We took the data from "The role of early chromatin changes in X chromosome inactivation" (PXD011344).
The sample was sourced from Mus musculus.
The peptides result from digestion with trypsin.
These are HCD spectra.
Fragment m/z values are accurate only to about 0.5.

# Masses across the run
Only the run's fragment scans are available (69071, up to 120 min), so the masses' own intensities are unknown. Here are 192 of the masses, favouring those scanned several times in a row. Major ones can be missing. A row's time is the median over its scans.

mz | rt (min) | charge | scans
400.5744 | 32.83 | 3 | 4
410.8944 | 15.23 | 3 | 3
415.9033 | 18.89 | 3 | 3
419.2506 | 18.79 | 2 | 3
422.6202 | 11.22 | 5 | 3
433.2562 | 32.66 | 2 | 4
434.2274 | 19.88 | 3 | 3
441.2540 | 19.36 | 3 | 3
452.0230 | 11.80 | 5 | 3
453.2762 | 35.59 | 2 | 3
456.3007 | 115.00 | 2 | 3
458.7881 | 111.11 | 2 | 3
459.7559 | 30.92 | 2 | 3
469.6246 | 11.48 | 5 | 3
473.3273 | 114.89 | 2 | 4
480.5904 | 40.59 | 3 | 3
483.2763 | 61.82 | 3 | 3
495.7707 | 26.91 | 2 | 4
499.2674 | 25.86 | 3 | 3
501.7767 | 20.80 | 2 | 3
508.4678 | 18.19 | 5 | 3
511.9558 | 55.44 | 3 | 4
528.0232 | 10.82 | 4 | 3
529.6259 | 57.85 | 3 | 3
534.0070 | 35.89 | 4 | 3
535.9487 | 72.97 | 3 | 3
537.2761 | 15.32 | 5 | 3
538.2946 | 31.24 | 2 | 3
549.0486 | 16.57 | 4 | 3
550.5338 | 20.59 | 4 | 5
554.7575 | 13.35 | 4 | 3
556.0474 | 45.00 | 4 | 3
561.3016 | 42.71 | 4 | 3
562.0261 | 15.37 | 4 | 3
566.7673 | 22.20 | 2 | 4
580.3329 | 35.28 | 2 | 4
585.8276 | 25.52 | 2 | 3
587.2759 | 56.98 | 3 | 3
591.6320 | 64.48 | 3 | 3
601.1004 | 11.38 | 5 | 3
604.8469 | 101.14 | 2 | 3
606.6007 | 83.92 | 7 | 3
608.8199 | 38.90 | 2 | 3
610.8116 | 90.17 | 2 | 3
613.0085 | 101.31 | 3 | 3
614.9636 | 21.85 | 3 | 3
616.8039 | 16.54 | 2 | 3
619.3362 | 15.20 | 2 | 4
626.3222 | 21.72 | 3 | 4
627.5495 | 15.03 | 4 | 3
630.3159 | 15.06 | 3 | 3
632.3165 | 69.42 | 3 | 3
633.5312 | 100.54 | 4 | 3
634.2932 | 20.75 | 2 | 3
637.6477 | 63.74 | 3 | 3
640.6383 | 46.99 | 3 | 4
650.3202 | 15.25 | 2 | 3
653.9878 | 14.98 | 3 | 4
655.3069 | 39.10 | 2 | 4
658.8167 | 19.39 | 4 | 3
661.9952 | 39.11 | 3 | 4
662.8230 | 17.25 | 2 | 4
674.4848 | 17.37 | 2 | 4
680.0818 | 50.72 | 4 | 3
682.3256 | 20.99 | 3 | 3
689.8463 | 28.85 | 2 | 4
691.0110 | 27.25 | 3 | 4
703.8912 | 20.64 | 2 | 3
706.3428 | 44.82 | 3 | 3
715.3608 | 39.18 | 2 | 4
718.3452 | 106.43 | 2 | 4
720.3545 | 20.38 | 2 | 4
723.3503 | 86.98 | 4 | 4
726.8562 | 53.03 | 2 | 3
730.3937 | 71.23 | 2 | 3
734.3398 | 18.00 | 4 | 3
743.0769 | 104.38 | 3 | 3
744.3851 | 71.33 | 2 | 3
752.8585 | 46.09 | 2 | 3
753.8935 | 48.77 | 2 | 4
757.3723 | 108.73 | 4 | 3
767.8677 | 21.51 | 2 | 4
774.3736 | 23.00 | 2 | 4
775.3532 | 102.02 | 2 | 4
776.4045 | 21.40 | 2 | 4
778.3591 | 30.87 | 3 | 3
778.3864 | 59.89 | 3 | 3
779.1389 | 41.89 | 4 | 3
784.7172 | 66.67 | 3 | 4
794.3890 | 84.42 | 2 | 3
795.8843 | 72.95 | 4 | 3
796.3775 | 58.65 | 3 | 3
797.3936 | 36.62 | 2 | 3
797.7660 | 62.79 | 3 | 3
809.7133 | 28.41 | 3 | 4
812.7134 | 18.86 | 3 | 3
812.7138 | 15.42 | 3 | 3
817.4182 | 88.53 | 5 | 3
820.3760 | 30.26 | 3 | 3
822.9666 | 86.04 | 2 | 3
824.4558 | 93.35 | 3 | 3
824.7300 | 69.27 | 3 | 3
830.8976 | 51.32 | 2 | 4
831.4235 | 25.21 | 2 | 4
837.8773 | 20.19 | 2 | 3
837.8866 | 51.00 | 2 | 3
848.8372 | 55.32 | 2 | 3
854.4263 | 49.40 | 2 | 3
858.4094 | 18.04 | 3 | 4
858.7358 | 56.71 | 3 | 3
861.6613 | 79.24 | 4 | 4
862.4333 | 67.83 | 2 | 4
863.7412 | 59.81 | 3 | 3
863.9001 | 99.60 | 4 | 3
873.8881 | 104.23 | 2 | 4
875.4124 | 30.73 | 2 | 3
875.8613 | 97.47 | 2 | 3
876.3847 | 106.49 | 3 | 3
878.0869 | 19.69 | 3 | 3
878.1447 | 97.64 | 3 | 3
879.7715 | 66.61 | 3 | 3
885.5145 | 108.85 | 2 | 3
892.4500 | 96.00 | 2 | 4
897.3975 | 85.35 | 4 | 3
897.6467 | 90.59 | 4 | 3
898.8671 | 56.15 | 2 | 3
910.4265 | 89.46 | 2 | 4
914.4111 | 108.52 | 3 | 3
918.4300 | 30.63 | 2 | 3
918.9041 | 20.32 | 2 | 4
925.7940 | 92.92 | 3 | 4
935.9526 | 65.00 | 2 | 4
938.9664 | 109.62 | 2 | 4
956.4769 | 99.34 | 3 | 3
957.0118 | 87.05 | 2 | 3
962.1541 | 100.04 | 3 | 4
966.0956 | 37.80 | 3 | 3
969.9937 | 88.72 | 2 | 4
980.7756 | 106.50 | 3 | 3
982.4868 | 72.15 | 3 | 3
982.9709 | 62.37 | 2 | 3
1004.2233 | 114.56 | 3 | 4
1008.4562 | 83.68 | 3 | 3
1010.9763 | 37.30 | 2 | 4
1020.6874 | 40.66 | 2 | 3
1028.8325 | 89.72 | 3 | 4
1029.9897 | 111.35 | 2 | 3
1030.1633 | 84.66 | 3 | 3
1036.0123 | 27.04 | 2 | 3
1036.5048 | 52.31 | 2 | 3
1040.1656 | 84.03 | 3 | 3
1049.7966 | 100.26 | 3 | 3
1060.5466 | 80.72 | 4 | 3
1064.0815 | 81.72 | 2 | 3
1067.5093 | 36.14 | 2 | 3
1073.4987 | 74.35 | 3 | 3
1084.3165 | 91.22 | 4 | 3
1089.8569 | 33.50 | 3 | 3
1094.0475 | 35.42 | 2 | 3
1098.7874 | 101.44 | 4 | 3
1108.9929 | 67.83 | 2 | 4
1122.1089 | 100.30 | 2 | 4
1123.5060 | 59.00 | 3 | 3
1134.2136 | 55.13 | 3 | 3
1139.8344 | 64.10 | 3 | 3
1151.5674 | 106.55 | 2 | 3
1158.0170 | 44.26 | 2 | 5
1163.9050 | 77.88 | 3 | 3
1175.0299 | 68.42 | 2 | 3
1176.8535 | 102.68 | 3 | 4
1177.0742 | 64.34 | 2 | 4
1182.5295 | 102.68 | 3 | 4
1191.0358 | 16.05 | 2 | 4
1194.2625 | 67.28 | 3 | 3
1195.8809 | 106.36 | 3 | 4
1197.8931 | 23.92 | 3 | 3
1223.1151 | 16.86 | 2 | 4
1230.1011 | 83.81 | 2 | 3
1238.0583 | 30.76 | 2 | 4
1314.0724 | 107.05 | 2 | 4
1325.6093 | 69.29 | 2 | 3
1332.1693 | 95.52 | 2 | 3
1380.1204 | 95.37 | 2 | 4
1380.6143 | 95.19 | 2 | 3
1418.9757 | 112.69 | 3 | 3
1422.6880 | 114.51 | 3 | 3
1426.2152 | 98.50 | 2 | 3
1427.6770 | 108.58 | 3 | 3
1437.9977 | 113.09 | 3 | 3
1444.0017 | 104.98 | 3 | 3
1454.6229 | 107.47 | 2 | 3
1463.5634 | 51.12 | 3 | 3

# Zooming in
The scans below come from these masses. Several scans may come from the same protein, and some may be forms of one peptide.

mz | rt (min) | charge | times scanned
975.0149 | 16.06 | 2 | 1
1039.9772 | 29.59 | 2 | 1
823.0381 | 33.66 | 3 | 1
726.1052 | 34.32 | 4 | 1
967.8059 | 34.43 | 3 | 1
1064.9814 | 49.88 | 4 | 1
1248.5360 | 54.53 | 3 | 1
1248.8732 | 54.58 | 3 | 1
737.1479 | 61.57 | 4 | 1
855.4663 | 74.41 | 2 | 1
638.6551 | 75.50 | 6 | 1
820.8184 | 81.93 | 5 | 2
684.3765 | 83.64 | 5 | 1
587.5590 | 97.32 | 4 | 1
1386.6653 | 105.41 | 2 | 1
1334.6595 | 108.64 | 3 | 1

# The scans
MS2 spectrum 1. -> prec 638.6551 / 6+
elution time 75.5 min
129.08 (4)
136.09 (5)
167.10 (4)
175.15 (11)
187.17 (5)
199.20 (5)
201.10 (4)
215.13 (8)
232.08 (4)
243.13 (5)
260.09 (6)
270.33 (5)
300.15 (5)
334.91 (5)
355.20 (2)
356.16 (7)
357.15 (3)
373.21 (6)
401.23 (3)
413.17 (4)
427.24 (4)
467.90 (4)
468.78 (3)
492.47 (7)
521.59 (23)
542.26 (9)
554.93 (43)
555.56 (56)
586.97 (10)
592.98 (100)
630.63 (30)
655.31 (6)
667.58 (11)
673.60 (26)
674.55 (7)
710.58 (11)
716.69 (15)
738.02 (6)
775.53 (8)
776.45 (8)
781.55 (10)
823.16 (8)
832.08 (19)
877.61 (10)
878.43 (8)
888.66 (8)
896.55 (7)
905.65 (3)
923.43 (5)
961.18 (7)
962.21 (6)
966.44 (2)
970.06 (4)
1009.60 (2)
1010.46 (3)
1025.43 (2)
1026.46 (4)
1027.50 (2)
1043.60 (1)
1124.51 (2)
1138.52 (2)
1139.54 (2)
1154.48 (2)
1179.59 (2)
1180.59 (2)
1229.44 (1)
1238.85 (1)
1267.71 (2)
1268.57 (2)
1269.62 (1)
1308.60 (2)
Matched peaks:
y1 +R	175.15
y4++ +AHR	270.33
y5++ +E	334.91
y7++ +HE	467.90
y12++	738.02
y13++ +S	781.55
y15++ +LT	888.66
y16+++ +I	630.63
y17+++ +E	673.60
y18+++ +E	716.69
y23+++	877.61
b2 +QM	260.09
b3 +L	373.21
b16++	905.65
b17++ +E	970.06
b18++ +I	1026.46
y18-H2O+++	710.58
b2-NH3	243.13
b3-H2O	355.20
b3-NH3	356.16
b4-NH3	427.24
b5-NH3	542.26
b6-NH3	655.31
a2	232.08
y17-H2O+++ or b12-H2O++	667.58
y14++ or b15-H2O++	832.08
Peptide call: QMLADLIQFHPGESLEEILTSSAPREHEEAHRR, 0.99

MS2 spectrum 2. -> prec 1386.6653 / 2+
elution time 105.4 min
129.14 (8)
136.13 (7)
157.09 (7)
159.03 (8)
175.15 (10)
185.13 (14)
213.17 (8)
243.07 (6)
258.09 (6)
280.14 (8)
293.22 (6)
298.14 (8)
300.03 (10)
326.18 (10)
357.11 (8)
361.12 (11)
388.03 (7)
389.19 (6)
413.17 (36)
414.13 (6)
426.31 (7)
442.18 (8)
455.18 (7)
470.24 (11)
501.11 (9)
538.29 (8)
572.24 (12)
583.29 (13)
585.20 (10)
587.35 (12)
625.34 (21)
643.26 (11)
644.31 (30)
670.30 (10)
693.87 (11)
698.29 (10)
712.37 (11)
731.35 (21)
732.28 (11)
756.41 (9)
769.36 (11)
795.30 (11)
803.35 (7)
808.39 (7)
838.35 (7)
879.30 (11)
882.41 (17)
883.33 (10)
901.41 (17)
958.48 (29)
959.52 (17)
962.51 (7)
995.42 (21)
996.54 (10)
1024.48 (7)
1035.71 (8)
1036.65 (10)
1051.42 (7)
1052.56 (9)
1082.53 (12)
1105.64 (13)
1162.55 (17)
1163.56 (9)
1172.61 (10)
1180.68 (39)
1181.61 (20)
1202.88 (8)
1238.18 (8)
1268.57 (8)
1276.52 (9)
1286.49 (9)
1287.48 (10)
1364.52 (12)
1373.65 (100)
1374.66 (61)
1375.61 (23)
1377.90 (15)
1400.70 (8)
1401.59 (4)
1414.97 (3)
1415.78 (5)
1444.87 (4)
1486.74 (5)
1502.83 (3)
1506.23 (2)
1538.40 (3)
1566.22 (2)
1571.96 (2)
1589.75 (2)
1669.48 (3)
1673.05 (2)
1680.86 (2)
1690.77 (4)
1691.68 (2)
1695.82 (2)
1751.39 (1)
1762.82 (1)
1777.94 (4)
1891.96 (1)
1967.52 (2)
Matched peaks:
y1 +R	175.15
y3 +GE	361.12
y5 +PE	587.35
y6 +G	644.31
y7 +S	731.35
y9 +GL	901.41
y10 +G	958.48
y11 +F	1105.64
y12 +G	1162.55
y13 +N	1276.52
y14 +P	1373.65
y15 +L	1486.74
y17 +CT	1690.77
y18 +S	1777.94
y24++	1180.68
y25++ +D	1238.18
b2 +SP	185.13
b3 +L	298.14
b4 +D	413.17
b6 +PD	625.34
b7 +S	712.37
b8 +G	769.36
b9 +L	882.41
b10 +L	995.42
b11 +S	1082.53
b13 +CT	1286.49
b3-H2O	280.14
b13-H2O	1268.57
parent-H2O++	1377.90
b4 13C	414.13
y7 13C	732.28
b9 13C	883.33
y10 13C	959.52
b10 13C	996.54
y12 13C	1163.56
y14 13C	1374.66
y17 13C	1691.68
Peptide call: SPLDPDSGLLSCTLPNGFGGLSGPEGER, 0.99

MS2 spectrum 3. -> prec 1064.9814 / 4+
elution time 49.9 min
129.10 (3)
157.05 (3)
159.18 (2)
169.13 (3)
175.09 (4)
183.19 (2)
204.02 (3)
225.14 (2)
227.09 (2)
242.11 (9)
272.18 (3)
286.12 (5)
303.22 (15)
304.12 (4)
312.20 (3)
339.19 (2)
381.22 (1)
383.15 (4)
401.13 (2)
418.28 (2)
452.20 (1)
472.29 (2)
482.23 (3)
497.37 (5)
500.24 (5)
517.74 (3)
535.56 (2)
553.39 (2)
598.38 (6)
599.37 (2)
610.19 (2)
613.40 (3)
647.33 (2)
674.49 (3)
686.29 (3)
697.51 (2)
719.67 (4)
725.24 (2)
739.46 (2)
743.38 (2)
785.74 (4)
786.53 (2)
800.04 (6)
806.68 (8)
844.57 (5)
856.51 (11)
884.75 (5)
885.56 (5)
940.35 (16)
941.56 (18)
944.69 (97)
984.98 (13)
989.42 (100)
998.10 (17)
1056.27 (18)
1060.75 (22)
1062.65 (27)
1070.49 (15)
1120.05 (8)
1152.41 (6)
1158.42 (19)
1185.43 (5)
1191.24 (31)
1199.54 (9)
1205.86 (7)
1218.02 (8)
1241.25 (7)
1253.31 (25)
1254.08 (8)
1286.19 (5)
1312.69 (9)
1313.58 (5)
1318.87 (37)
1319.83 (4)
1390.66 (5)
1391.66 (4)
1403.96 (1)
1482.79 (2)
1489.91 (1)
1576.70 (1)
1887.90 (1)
Matched peaks:
y2 +QR	303.22
y3 +D	418.28
y5 +TQ	647.33
y8++ +SHY	517.74
y21++	1241.25
y31+++	1191.24
y32+++ +W	1253.31
y33+++ +V	1286.19
b5	500.24
b6 +W	686.29
b10	1152.41
b35+++	1318.87
b4-H2O	383.15
b5-H2O	482.23
a5	472.29
Imm-W	159.18
Peptide call: SSEPVWVDDHQGLMGHGTTITDKWETQADSHYTQDQR at M+1, 0.90

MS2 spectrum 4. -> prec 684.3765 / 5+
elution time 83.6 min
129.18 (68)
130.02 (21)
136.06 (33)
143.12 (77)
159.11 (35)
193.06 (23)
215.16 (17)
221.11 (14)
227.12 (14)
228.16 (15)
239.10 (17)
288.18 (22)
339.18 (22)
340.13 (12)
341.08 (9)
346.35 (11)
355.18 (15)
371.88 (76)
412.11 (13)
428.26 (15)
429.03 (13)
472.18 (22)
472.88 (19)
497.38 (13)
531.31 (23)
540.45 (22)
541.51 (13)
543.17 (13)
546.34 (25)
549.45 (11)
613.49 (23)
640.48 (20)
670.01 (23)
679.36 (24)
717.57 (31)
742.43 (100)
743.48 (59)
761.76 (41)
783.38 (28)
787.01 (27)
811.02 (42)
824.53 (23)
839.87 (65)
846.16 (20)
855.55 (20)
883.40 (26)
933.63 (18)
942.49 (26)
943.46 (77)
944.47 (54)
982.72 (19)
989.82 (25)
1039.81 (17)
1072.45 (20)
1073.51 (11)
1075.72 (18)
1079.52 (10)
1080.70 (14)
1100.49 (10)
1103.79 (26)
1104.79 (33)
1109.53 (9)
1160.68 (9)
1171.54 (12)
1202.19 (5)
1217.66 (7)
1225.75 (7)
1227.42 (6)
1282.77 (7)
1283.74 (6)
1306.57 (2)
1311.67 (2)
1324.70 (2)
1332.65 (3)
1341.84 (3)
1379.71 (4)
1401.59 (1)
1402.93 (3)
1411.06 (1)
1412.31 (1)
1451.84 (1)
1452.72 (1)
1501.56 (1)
Matched peaks:
y4	546.34
y6 +PV	742.43
y6++	371.88
y11	1341.84
b2++ +KQ	129.18
b4++ +PS	221.11
b6++ +LH	346.35
b10++	549.45
b11 +Q	1225.75
b12++ +L	670.01
b13 +L	1451.84
b16++ +EKG	883.40
b18++ +VL	989.82
b20++ +VE	1103.79
y11-NH3	1324.70
b2-H2O	239.10
b10-H2O	1079.52
b15-H2O++	846.16
b11++ or y16+++	613.49
Imm-Y	136.06
y6 13C	743.48
b13 13C	1452.72
Peptide call: KQPSLHYTAAQLLEKGVLVEIEDLPVSHFR, 0.99

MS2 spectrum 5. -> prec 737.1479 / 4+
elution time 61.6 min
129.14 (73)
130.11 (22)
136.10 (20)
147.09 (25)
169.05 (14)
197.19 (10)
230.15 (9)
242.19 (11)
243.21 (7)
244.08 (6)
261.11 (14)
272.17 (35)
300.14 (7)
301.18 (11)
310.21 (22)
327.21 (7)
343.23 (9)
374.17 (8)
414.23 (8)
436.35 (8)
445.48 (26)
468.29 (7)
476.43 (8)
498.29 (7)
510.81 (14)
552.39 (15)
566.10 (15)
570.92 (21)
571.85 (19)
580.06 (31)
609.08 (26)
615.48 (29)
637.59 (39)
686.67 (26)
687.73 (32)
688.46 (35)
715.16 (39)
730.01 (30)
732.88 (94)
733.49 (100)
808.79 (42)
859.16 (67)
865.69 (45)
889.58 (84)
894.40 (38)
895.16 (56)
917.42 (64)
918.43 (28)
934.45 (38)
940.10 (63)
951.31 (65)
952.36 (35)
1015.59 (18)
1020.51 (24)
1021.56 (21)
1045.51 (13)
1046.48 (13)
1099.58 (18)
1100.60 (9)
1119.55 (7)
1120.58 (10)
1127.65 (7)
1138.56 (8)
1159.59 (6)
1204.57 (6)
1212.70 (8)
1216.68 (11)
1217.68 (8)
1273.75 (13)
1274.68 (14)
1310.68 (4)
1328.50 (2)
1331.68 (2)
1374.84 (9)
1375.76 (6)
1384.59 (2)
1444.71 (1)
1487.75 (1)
Matched peaks:
y1 +K	147.09
y2 +Y	310.21
y7	889.58
y7++	445.48
y8 +M	1020.51
y8++	510.81
y9 +V	1119.55
y10 +P	1216.68
y10++	609.08
y11 +G	1273.75
y11++	637.59
y12 +T	1374.84
y13 +L	1487.75
y15++ +TQ	859.16
y16++ +A	894.40
y17++ +L	951.31
y19+++ +LK	715.16
y26+++	940.10
b3 +KGD	301.18
b9	917.42
b10 +K	1045.51
b11++ +L	580.06
b12++ +A	615.48
b14++ +TQ	730.01
b17++ +LTG	865.69
b20+++ +PVM	686.67
y1-H2O	129.14
b2-NH3	169.05
y14++ or b23+++	808.79
parent-H2O++++	732.88
Imm-Y	136.10
b9 13C	918.43
y10 13C	1217.68
y12 13C	1375.76
Peptide call: KGDSSAEELKLATQLTGPVMPIRNVYK, 0.99

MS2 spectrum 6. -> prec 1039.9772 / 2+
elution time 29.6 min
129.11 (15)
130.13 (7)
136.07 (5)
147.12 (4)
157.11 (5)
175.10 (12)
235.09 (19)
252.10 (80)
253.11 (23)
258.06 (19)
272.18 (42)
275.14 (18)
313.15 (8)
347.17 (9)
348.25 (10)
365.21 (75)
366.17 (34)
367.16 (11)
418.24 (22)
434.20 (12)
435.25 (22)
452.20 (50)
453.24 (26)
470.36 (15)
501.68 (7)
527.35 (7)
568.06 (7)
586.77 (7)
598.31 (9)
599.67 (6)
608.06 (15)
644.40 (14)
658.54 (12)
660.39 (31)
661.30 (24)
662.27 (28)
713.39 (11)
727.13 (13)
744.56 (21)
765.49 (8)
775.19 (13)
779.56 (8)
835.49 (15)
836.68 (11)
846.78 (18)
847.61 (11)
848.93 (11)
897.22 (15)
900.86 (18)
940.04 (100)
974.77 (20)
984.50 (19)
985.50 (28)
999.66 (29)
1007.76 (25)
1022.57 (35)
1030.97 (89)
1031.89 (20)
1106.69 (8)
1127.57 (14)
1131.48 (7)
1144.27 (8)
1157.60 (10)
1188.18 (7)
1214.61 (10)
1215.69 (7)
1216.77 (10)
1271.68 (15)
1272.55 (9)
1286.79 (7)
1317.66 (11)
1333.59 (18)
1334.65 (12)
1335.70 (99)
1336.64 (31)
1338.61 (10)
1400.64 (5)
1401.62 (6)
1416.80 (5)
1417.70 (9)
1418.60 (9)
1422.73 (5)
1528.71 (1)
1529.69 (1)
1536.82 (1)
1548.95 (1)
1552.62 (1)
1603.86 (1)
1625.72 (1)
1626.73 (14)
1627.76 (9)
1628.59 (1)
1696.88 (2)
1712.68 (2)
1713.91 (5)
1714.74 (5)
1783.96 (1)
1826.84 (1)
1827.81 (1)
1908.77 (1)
Matched peaks:
y1 +R	175.10
y6	662.27
y14	1401.62
y15++ +Q	765.49
y16 +P	1626.73
y17 +S	1713.91
b2 +NH	252.10
b3 +L	365.21
b4 +S	452.20
b13	1317.66
b14 +V	1416.80
y1-H2O	157.11
y6-H2O	644.40
b2-NH3	235.09
b3-H2O	347.17
b3-NH3	348.25
b4-H2O	434.20
b4-NH3	435.25
b6-NH3	660.39
a8	835.49
y16 13C	1627.76
y17 13C	1714.74
Peptide call: NHLSPQEGGATPQVPSPCCR at M+1, 0.65 / NHLSPQ(deam)EGGATPQVPSPCCR, 0.25
Either deamidation, or the instrument picked a heavier isotope.

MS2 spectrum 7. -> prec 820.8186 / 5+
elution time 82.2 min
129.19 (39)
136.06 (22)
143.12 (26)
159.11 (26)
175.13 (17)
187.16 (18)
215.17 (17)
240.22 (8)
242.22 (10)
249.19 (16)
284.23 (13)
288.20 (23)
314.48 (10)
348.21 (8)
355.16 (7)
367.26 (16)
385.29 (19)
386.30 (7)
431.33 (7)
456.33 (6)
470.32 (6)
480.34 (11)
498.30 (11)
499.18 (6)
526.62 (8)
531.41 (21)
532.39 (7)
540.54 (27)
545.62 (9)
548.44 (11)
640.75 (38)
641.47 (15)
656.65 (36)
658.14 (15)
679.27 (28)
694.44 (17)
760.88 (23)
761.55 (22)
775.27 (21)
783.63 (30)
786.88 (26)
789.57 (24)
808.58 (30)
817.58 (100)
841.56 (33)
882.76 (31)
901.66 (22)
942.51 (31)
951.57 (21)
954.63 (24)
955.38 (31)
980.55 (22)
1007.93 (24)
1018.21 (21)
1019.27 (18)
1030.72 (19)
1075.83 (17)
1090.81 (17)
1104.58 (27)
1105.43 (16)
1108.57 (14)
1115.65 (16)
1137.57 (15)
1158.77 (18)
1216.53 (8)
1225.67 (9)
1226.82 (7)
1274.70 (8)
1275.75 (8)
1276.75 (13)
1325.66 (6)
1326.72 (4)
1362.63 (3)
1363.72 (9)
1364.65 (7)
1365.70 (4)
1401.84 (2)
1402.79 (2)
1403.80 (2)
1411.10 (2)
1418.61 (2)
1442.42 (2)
Matched peaks: no assignments
Peptide call: unknown

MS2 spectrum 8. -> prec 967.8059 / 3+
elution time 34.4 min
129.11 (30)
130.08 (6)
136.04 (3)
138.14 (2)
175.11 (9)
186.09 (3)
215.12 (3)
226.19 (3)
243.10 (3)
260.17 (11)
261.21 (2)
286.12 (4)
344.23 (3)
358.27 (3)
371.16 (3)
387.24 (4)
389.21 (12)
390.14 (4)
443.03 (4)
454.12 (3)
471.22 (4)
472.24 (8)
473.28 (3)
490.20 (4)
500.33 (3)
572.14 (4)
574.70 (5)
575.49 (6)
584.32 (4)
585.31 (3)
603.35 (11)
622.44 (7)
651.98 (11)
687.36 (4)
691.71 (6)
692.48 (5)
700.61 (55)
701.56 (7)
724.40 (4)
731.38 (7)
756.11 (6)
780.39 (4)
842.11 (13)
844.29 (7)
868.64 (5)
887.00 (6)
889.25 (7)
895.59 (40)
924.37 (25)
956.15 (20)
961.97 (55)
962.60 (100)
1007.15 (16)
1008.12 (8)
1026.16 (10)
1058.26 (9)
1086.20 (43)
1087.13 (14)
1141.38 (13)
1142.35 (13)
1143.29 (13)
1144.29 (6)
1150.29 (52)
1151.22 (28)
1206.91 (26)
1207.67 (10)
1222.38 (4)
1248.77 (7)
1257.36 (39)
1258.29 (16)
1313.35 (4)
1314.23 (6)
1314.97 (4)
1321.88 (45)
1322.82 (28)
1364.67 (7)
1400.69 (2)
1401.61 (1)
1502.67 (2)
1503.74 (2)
Matched peaks:
y1 +R	175.11
y12++	651.98
y13++ +P	700.61
y16++ +GPE	842.11
y19++ +GSW	1007.15
y21++ +GT	1086.20
y22++ +Q	1150.29
y23++ +I	1206.91
y24++ +T	1257.36
y25++ +E	1321.88
y26+++ +K	924.37
b2 +MK	260.17
b3 +E	389.21
b4 +T	490.20
b5 +I	603.35
b6 +Q	731.38
b13++	687.36
b14 +E	1502.67
b2-NH3	243.10
b3-H2O	371.16
b4-H2O	472.24
y22-H2O++ or y22-NH3++	1141.38
parent-H2O+++	961.97
Imm-Y	136.04
b3 13C	390.14
b14 13C	1503.74
Peptide call: MKETIQGTGSWGPEPPGPGTTYSNPRR, 0.99

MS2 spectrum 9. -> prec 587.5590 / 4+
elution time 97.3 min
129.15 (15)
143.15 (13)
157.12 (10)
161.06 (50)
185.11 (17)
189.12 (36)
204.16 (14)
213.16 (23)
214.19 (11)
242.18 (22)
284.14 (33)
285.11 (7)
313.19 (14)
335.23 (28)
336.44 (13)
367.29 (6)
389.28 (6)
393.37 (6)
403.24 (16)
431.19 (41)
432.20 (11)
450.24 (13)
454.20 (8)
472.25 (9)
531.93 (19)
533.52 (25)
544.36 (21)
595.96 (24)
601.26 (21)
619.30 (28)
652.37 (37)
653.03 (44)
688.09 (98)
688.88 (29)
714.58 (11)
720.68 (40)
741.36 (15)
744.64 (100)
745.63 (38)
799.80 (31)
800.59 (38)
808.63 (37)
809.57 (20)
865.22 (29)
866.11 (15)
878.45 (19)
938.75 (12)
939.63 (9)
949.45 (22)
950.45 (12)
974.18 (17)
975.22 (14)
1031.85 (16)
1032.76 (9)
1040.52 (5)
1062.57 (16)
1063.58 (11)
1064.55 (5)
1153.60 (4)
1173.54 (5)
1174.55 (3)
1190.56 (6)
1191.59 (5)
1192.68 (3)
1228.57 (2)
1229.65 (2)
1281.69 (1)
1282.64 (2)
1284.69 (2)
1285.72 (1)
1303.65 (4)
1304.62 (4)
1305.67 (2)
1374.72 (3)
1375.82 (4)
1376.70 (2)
Matched peaks:
y2 +GK	204.16
y3 +M	335.23
y4 +D	450.24
y6 +YK	741.36
y7 +H	878.45
y8 +A	949.45
y9 +L	1062.57
y9++	531.93
y10 +Q	1190.56
y10++	595.96
y11 +L	1303.65
y11++	652.37
y12 +A	1374.72
y12++	688.09
y13++ +L	744.64
y14++ +Q	808.63
y15++ +I	865.22
y16++ +F	938.75
y17++ +A	974.18
y18++ +D	1031.85
y19+++ +P	720.68
b2 +TS	189.12
b5 +PDA	472.25
b6 +F	619.30
y1-H2O	129.15
y10-NH3	1173.54
b5-H2O	454.20
b6-H2O	601.26
a2	161.06
y8 13C	950.45
y9 13C	1063.58
y10-NH3 13C	1174.55
y10 13C	1191.59
y11 13C	1304.62
Peptide call: TSPDAFIQLALQLAHYKDMGK, 0.99

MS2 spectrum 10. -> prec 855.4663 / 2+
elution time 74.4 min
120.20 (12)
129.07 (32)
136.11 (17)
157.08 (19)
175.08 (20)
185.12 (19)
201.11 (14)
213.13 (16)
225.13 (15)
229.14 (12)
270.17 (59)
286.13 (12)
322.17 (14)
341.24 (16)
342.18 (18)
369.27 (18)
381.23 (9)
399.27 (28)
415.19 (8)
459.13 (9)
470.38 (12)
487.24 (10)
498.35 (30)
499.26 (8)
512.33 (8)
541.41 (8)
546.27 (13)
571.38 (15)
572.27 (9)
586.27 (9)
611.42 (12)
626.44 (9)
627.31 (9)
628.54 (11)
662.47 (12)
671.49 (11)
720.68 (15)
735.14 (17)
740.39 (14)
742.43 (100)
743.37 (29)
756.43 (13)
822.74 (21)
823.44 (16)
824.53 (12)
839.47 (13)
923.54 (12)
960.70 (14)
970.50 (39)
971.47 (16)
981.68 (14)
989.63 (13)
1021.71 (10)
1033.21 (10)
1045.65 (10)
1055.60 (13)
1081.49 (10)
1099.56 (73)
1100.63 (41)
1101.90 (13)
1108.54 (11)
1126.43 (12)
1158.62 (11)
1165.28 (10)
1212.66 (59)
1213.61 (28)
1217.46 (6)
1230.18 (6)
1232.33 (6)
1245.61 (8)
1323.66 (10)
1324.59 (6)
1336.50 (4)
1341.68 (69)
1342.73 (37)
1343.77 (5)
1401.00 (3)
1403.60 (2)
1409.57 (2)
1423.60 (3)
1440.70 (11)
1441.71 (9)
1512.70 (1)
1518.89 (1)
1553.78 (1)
Compared with scan 4, this peptide measures about 1707.93 Da lighter. Shared peaks include scan 4's y4, y6 and y11.
Matched peaks:
y1 +R	175.08
y2 +F	322.17
y3 +H	459.13
y4 +S	546.27
y6 +PV	742.43
y8 +DL	970.50
y9 +E	1099.56
y10 +I	1212.66
y11 +E	1341.68
y11++	671.49
y12 +V	1440.70
y13 +L	1553.78
b2 +GV	157.08
b3 +L	270.17
b4 +V	369.27
b5 +E	498.35
b6 +I	611.42
b7 +E	740.39
y9-H2O++	541.41
y11-H2O	1323.66
y12-NH3	1423.60
a2	129.07
a4	341.24
a5	470.38
Imm-F	120.20
b5 13C	499.26
y6 13C	743.37
y8 13C	971.47
y9 13C	1100.63
y10 13C	1213.61
y11 13C	1342.73
y12 13C	1441.71
Peptide call: GVLVEIEDLPVSHFR, 0.99

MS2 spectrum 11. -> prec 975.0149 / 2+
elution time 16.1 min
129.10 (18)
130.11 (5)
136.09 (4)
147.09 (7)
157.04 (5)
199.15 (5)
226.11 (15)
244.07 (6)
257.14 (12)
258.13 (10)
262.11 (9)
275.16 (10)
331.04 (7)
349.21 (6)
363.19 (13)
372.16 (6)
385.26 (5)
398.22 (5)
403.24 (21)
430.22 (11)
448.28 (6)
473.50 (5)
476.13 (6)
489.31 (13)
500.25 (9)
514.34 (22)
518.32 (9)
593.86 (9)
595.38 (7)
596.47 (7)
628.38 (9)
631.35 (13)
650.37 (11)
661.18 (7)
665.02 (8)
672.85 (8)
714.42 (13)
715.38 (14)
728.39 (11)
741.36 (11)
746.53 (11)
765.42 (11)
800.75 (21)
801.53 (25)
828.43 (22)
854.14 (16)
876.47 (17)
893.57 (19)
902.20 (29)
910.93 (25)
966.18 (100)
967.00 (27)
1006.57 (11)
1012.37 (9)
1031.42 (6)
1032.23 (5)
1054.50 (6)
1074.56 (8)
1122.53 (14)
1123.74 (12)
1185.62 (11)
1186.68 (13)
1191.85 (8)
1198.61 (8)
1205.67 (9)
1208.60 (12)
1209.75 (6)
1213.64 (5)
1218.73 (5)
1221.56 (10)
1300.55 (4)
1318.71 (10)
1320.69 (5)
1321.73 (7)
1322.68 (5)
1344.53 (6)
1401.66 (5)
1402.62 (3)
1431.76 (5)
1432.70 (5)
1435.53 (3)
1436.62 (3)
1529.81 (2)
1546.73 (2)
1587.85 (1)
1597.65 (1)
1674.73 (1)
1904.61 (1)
Matched peaks:
y1 +K	147.09
y2 +Q	275.16
y3 +K	403.24
y4 +D	518.32
y5 +L	631.35
y8 +MMI	1006.57
y10 +SD	1208.60
y11 +L	1321.73
y14++ +KEQ	854.14
y15++ +N	910.93
b4	500.25
b5 +Q	628.38
b6 +L	741.36
b7 +S	828.43
b9 +DM	1074.56
b10 +M	1205.67
b11 +I	1318.71
b13 +LD	1546.73
b14 +K	1674.73
y1-H2O	129.10
y2-H2O	257.14
y3-H2O	385.26
y12-NH3	1432.70
b2-NH3	226.11
b11-H2O	1300.55
b13-NH3	1529.81
b15++ or y15-H2O++	902.20
parent-H2O++	966.18
y10 13C	1209.75
y11 13C	1322.68
Peptide call: KNKEQLSDMMILDKQK, 0.99

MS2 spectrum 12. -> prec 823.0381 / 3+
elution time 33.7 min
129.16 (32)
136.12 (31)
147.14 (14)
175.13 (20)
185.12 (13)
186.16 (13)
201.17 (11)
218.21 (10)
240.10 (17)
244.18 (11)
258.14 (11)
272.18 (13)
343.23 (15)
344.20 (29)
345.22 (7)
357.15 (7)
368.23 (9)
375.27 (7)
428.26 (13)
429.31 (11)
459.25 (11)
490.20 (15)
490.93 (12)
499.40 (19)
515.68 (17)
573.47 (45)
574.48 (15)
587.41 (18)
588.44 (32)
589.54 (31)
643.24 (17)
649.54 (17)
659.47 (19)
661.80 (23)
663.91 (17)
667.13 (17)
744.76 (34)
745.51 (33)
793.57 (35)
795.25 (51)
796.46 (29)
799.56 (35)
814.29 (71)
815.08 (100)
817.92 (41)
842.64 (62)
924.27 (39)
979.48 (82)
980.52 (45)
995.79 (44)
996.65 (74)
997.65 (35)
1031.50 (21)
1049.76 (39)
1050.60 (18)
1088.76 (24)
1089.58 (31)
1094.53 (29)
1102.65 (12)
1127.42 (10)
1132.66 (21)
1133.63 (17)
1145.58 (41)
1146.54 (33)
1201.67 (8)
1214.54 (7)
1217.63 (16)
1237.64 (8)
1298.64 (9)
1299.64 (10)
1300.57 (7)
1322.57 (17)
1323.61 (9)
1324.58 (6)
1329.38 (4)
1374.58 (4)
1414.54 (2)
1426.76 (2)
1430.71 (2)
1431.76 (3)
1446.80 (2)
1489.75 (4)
Matched peaks:
y1 +R	175.13
y2 +P	272.18
y3 +A	343.23
y7	795.25
y9 +PS	979.48
y9++	490.20
y10 +D	1094.53
y12 +PM	1322.57
y12++	661.80
y21+++	799.56
b6	659.47
b8++ +EE	459.25
b9++ +L	515.68
b10 +D	1145.58
b10++	573.47
b13++ +PMD	744.76
b14++ +P	793.57
b16+++ +SS	587.41
b10-H2O	1127.42
b18-H2O++	996.65
b20-H2O++	1089.58
Imm-Y	136.12
y9 13C	980.52
b10 13C	1146.54
y12 13C	1323.61
Peptide call: ATSRKDEELDPMDPSSYSDAPR, 0.99

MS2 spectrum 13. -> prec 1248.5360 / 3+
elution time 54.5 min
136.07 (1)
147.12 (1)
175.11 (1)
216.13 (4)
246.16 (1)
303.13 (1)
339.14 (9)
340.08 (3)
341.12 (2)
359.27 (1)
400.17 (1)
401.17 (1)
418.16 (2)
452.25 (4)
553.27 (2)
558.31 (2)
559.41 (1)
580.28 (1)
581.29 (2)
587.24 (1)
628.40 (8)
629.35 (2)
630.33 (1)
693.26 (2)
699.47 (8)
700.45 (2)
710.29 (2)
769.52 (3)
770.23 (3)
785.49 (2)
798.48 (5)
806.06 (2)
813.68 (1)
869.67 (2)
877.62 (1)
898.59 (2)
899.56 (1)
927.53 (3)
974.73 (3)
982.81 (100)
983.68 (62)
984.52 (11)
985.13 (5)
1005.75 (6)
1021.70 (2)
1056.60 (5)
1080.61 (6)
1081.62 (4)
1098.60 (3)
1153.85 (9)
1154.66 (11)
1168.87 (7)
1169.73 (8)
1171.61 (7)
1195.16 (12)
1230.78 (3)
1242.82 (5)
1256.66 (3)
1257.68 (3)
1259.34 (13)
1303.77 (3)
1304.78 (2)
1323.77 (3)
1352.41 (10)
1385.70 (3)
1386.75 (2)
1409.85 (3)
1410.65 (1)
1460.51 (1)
Matched peaks:
y6	628.40
y7 +A	699.47
y8 +V	798.48
y10 +EE	1056.60
y11 +D	1171.61
y13 +DV	1385.70
y15++ +PQ	806.06
y19++	1005.75
y22++ +YTD	1195.16
y23++ +A	1230.78
y24++ +G	1259.34
y25++ +E	1323.77
y26++ +G	1352.41
y27++ +D	1409.85
b2 +TN	216.13
b3 +S	303.13
b4 +D	418.16
b5 +Y	581.29
b6 +E	710.29
b27+++	982.81
y11-NH3	1154.66
Imm-Y	136.07
y6 13C	629.35
y7 13C	700.45
y13 13C	1386.75
Peptide call: TNSDYEDTDGEGAYTDREGGPQDVDEEVAPTALAR, 0.99

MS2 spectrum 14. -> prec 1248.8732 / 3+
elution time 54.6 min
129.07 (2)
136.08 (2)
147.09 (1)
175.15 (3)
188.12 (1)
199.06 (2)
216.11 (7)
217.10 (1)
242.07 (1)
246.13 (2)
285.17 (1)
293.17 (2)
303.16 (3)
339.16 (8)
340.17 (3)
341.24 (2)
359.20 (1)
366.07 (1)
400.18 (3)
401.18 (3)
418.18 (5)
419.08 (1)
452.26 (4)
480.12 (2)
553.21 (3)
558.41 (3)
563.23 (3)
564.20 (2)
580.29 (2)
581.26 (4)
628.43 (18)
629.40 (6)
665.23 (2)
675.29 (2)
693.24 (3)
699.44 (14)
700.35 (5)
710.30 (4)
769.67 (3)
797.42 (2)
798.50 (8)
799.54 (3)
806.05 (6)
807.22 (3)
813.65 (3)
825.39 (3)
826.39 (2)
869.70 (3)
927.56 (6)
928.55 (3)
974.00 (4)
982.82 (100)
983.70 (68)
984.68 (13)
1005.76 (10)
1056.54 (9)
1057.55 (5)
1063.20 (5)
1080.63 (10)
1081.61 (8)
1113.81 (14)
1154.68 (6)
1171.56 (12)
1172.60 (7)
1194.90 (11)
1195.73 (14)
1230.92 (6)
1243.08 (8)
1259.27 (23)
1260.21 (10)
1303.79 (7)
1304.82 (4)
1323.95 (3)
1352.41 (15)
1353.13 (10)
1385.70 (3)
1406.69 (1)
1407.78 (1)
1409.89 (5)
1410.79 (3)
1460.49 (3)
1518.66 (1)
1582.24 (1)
Matched peaks:
y1 +R	175.15
y2 +A	246.13
y6	628.43
y7 +A	699.44
y8 +V	798.50
y10 +EE	1056.54
y11 +D	1171.56
y13 +DV	1385.70
y15++ +PQ	806.05
y19++	1005.76
y20++ +D	1063.20
y21++ +T	1113.81
y22++ +Y	1194.90
y24++ +GA	1259.27
y26++ +GE	1352.41
y27++ +D	1409.89
b2 +TN	216.11
b3 +S	303.16
b4 +D	418.18
b5 +Y	581.26
b6 +E	710.30
b7 +D	825.39
b27+++	982.82
y11-NH3	1154.68
b4-H2O	400.18
b4-NH3	401.18
b5-H2O	563.23
a5	553.21
Imm-Y	136.08
b4 13C	419.08
y6 13C	629.40
y7 13C	700.35
y8 13C	799.54
b7 13C	826.39
y10 13C	1057.55
y11 13C	1172.60
Peptide call: TNSDYEDTDGEGAYTDREGGPQDVDEEVAPTALAR at M+1, 0.85 / none of these, 0.15

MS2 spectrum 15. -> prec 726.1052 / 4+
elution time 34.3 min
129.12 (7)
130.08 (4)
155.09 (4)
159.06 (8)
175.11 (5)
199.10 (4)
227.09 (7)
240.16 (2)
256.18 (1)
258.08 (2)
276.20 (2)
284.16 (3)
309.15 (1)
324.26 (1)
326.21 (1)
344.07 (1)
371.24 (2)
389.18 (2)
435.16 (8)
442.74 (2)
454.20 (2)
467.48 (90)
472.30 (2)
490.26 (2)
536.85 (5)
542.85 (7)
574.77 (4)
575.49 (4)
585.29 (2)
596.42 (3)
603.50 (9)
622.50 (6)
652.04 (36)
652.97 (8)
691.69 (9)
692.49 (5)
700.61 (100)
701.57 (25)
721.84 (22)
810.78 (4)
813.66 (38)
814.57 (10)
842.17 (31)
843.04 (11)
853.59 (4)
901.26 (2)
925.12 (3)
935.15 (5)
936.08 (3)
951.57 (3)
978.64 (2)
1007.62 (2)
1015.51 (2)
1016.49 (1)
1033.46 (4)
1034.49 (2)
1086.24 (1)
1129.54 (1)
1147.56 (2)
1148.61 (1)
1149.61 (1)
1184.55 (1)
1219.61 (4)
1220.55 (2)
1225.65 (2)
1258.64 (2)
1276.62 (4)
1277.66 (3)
Same neutral mass as scan 8, at another charge and at about the same time. Shared peaks include that scan's b3, y1, y12++, y13++ and y16++.
Matched peaks:
y1 +R	175.11
y10++	574.77
y12++ +PG	652.04
y13++ +P	700.61
y13+++	467.48
y15++ +PE	813.66
y15+++	542.85
y16++ +G	842.17
y17++ +W	935.15
b3 +MKE	389.18
b11	1219.61
b12 +G	1276.62
b4-H2O	472.30
b5-H2O	585.29
b12-H2O	1258.64
y11++ or b5	603.50
y13-H2O++ or y13-NH3++	691.69
parent-H2O++++	721.84
Imm-W	159.06
b11 13C	1220.55
b12 13C	1277.66
Peptide call: MKETIQGTGSWGPEPPGPGTTYSNPRR, 0.99

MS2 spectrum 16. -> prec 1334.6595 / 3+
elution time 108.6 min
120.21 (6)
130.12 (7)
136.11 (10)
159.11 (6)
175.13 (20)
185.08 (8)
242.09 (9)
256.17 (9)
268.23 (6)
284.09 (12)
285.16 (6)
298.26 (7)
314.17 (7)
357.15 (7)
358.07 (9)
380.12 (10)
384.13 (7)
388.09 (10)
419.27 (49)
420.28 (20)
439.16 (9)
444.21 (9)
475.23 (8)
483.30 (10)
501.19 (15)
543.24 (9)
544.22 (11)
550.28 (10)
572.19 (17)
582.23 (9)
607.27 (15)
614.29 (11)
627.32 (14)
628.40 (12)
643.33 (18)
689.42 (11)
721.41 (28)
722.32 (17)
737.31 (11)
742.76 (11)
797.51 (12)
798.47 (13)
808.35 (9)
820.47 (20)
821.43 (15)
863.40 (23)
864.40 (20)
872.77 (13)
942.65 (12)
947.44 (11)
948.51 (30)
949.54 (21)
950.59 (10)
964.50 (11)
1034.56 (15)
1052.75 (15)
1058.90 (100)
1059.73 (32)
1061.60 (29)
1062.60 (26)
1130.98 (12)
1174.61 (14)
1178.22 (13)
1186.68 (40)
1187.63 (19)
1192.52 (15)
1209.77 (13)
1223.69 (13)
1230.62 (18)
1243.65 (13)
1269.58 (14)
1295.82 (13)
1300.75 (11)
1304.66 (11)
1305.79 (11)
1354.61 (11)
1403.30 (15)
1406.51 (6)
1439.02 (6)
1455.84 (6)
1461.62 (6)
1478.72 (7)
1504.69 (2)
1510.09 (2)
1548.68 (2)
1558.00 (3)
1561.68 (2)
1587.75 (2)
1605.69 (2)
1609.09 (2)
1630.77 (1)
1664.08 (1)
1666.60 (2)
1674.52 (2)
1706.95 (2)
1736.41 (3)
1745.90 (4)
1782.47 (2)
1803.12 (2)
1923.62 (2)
Matched peaks:
y1 +R	175.13
y3 +PF	419.27
y4 +M	550.28
y5 +G	607.27
y6 +N(deam)	722.32
y7 +V	821.43
y8++ +Q	475.23
y9 +L	1062.60
y11 +EI	1304.66
y14 +EGD	1605.69
y22++	1186.68
b2 +LA	185.08
b3 +G	242.09
b7	627.32
b7++	314.17
b9 +GI	797.51
y14-H2O	1587.75
b14-NH3	1269.58
Imm-F	120.21
y11 13C	1305.79
Peptide call: LAGGNDVGIFVSGVQAGSPADGQGIQEGDEILQVN(deam)GMPFR at M+1, 0.80 / LAGGNDVGIFVSGVQAGSPADGQGIQEGDEILQVNGMPFR at M+2, 0.05 / none of these, 0.15
Either deamidation, or the instrument picked a heavier isotope.

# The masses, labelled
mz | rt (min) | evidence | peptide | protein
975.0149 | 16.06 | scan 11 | KNKEQLSDMMILDKQK | Iqgap3
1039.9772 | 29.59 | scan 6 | NHLSPQEGGATPQVPSPCCR at M+1 (uncertain) | Senp3
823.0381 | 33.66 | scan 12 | ATSRKDEELDPMDPSSYSDAPR | Pqbp1
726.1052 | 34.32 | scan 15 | MKETIQGTGSWGPEPPGPGTTYSNPRR | Senp3
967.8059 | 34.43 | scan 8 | MKETIQGTGSWGPEPPGPGTTYSNPRR | Senp3
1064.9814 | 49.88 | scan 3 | SSEPVWVDDHQGLMGHGTTITDKWETQADSHYTQDQR at M+1 | Tjp3
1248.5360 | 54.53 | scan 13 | TNSDYEDTDGEGAYTDREGGPQDVDEEVAPTALAR | Tjp3
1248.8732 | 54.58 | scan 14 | TNSDYEDTDGEGAYTDREGGPQDVDEEVAPTALAR at M+1 | Tjp3
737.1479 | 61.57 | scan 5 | KGDSSAEELKLATQLTGPVMPIRNVYK | Rpl13
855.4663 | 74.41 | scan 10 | GVLVEIEDLPVSHFR | Iqgap3
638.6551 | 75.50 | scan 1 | QMLADLIQFHPGESLEEILTSSAPREHEEAHRR | Iqgap3
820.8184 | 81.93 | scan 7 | no label | -
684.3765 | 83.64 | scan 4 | KQPSLHYTAAQLLEKGVLVEIEDLPVSHFR | Iqgap3
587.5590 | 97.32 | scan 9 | TSPDAFIQLALQLAHYKDMGK | Cpt1a
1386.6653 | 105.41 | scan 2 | SPLDPDSGLLSCTLPNGFGGLSGPEGER | Senp3
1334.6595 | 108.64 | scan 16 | LAGGNDVGIFVSGVQAGSPADGQGIQEGDEILQVN(deam)GMPFR at M+1 (uncertain) | Tjp3

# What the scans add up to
- Scans 1, 4, 10 and 11: 4 peptides of IQ motif containing GTPase activating protein 3 (Iqgap3, F8VQ29). These scans cover residues 926-941, 1372-1404 and 1532-1561 of its 1632 residues.
- Scans 2, 6, 8 and 15: 3 peptides of Sentrin-specific protease 3 (Senp3, Q9EP97). These scans cover residues 1-27, 160-179 and 226-253 of its 568 residues.
- Scans 3, 13, 14 and 16: 3 peptides of Tight junction protein ZO-3 (Tjp3, Q9QXY1). These scans cover residues 384-423 and 795-866 of its 905 residues.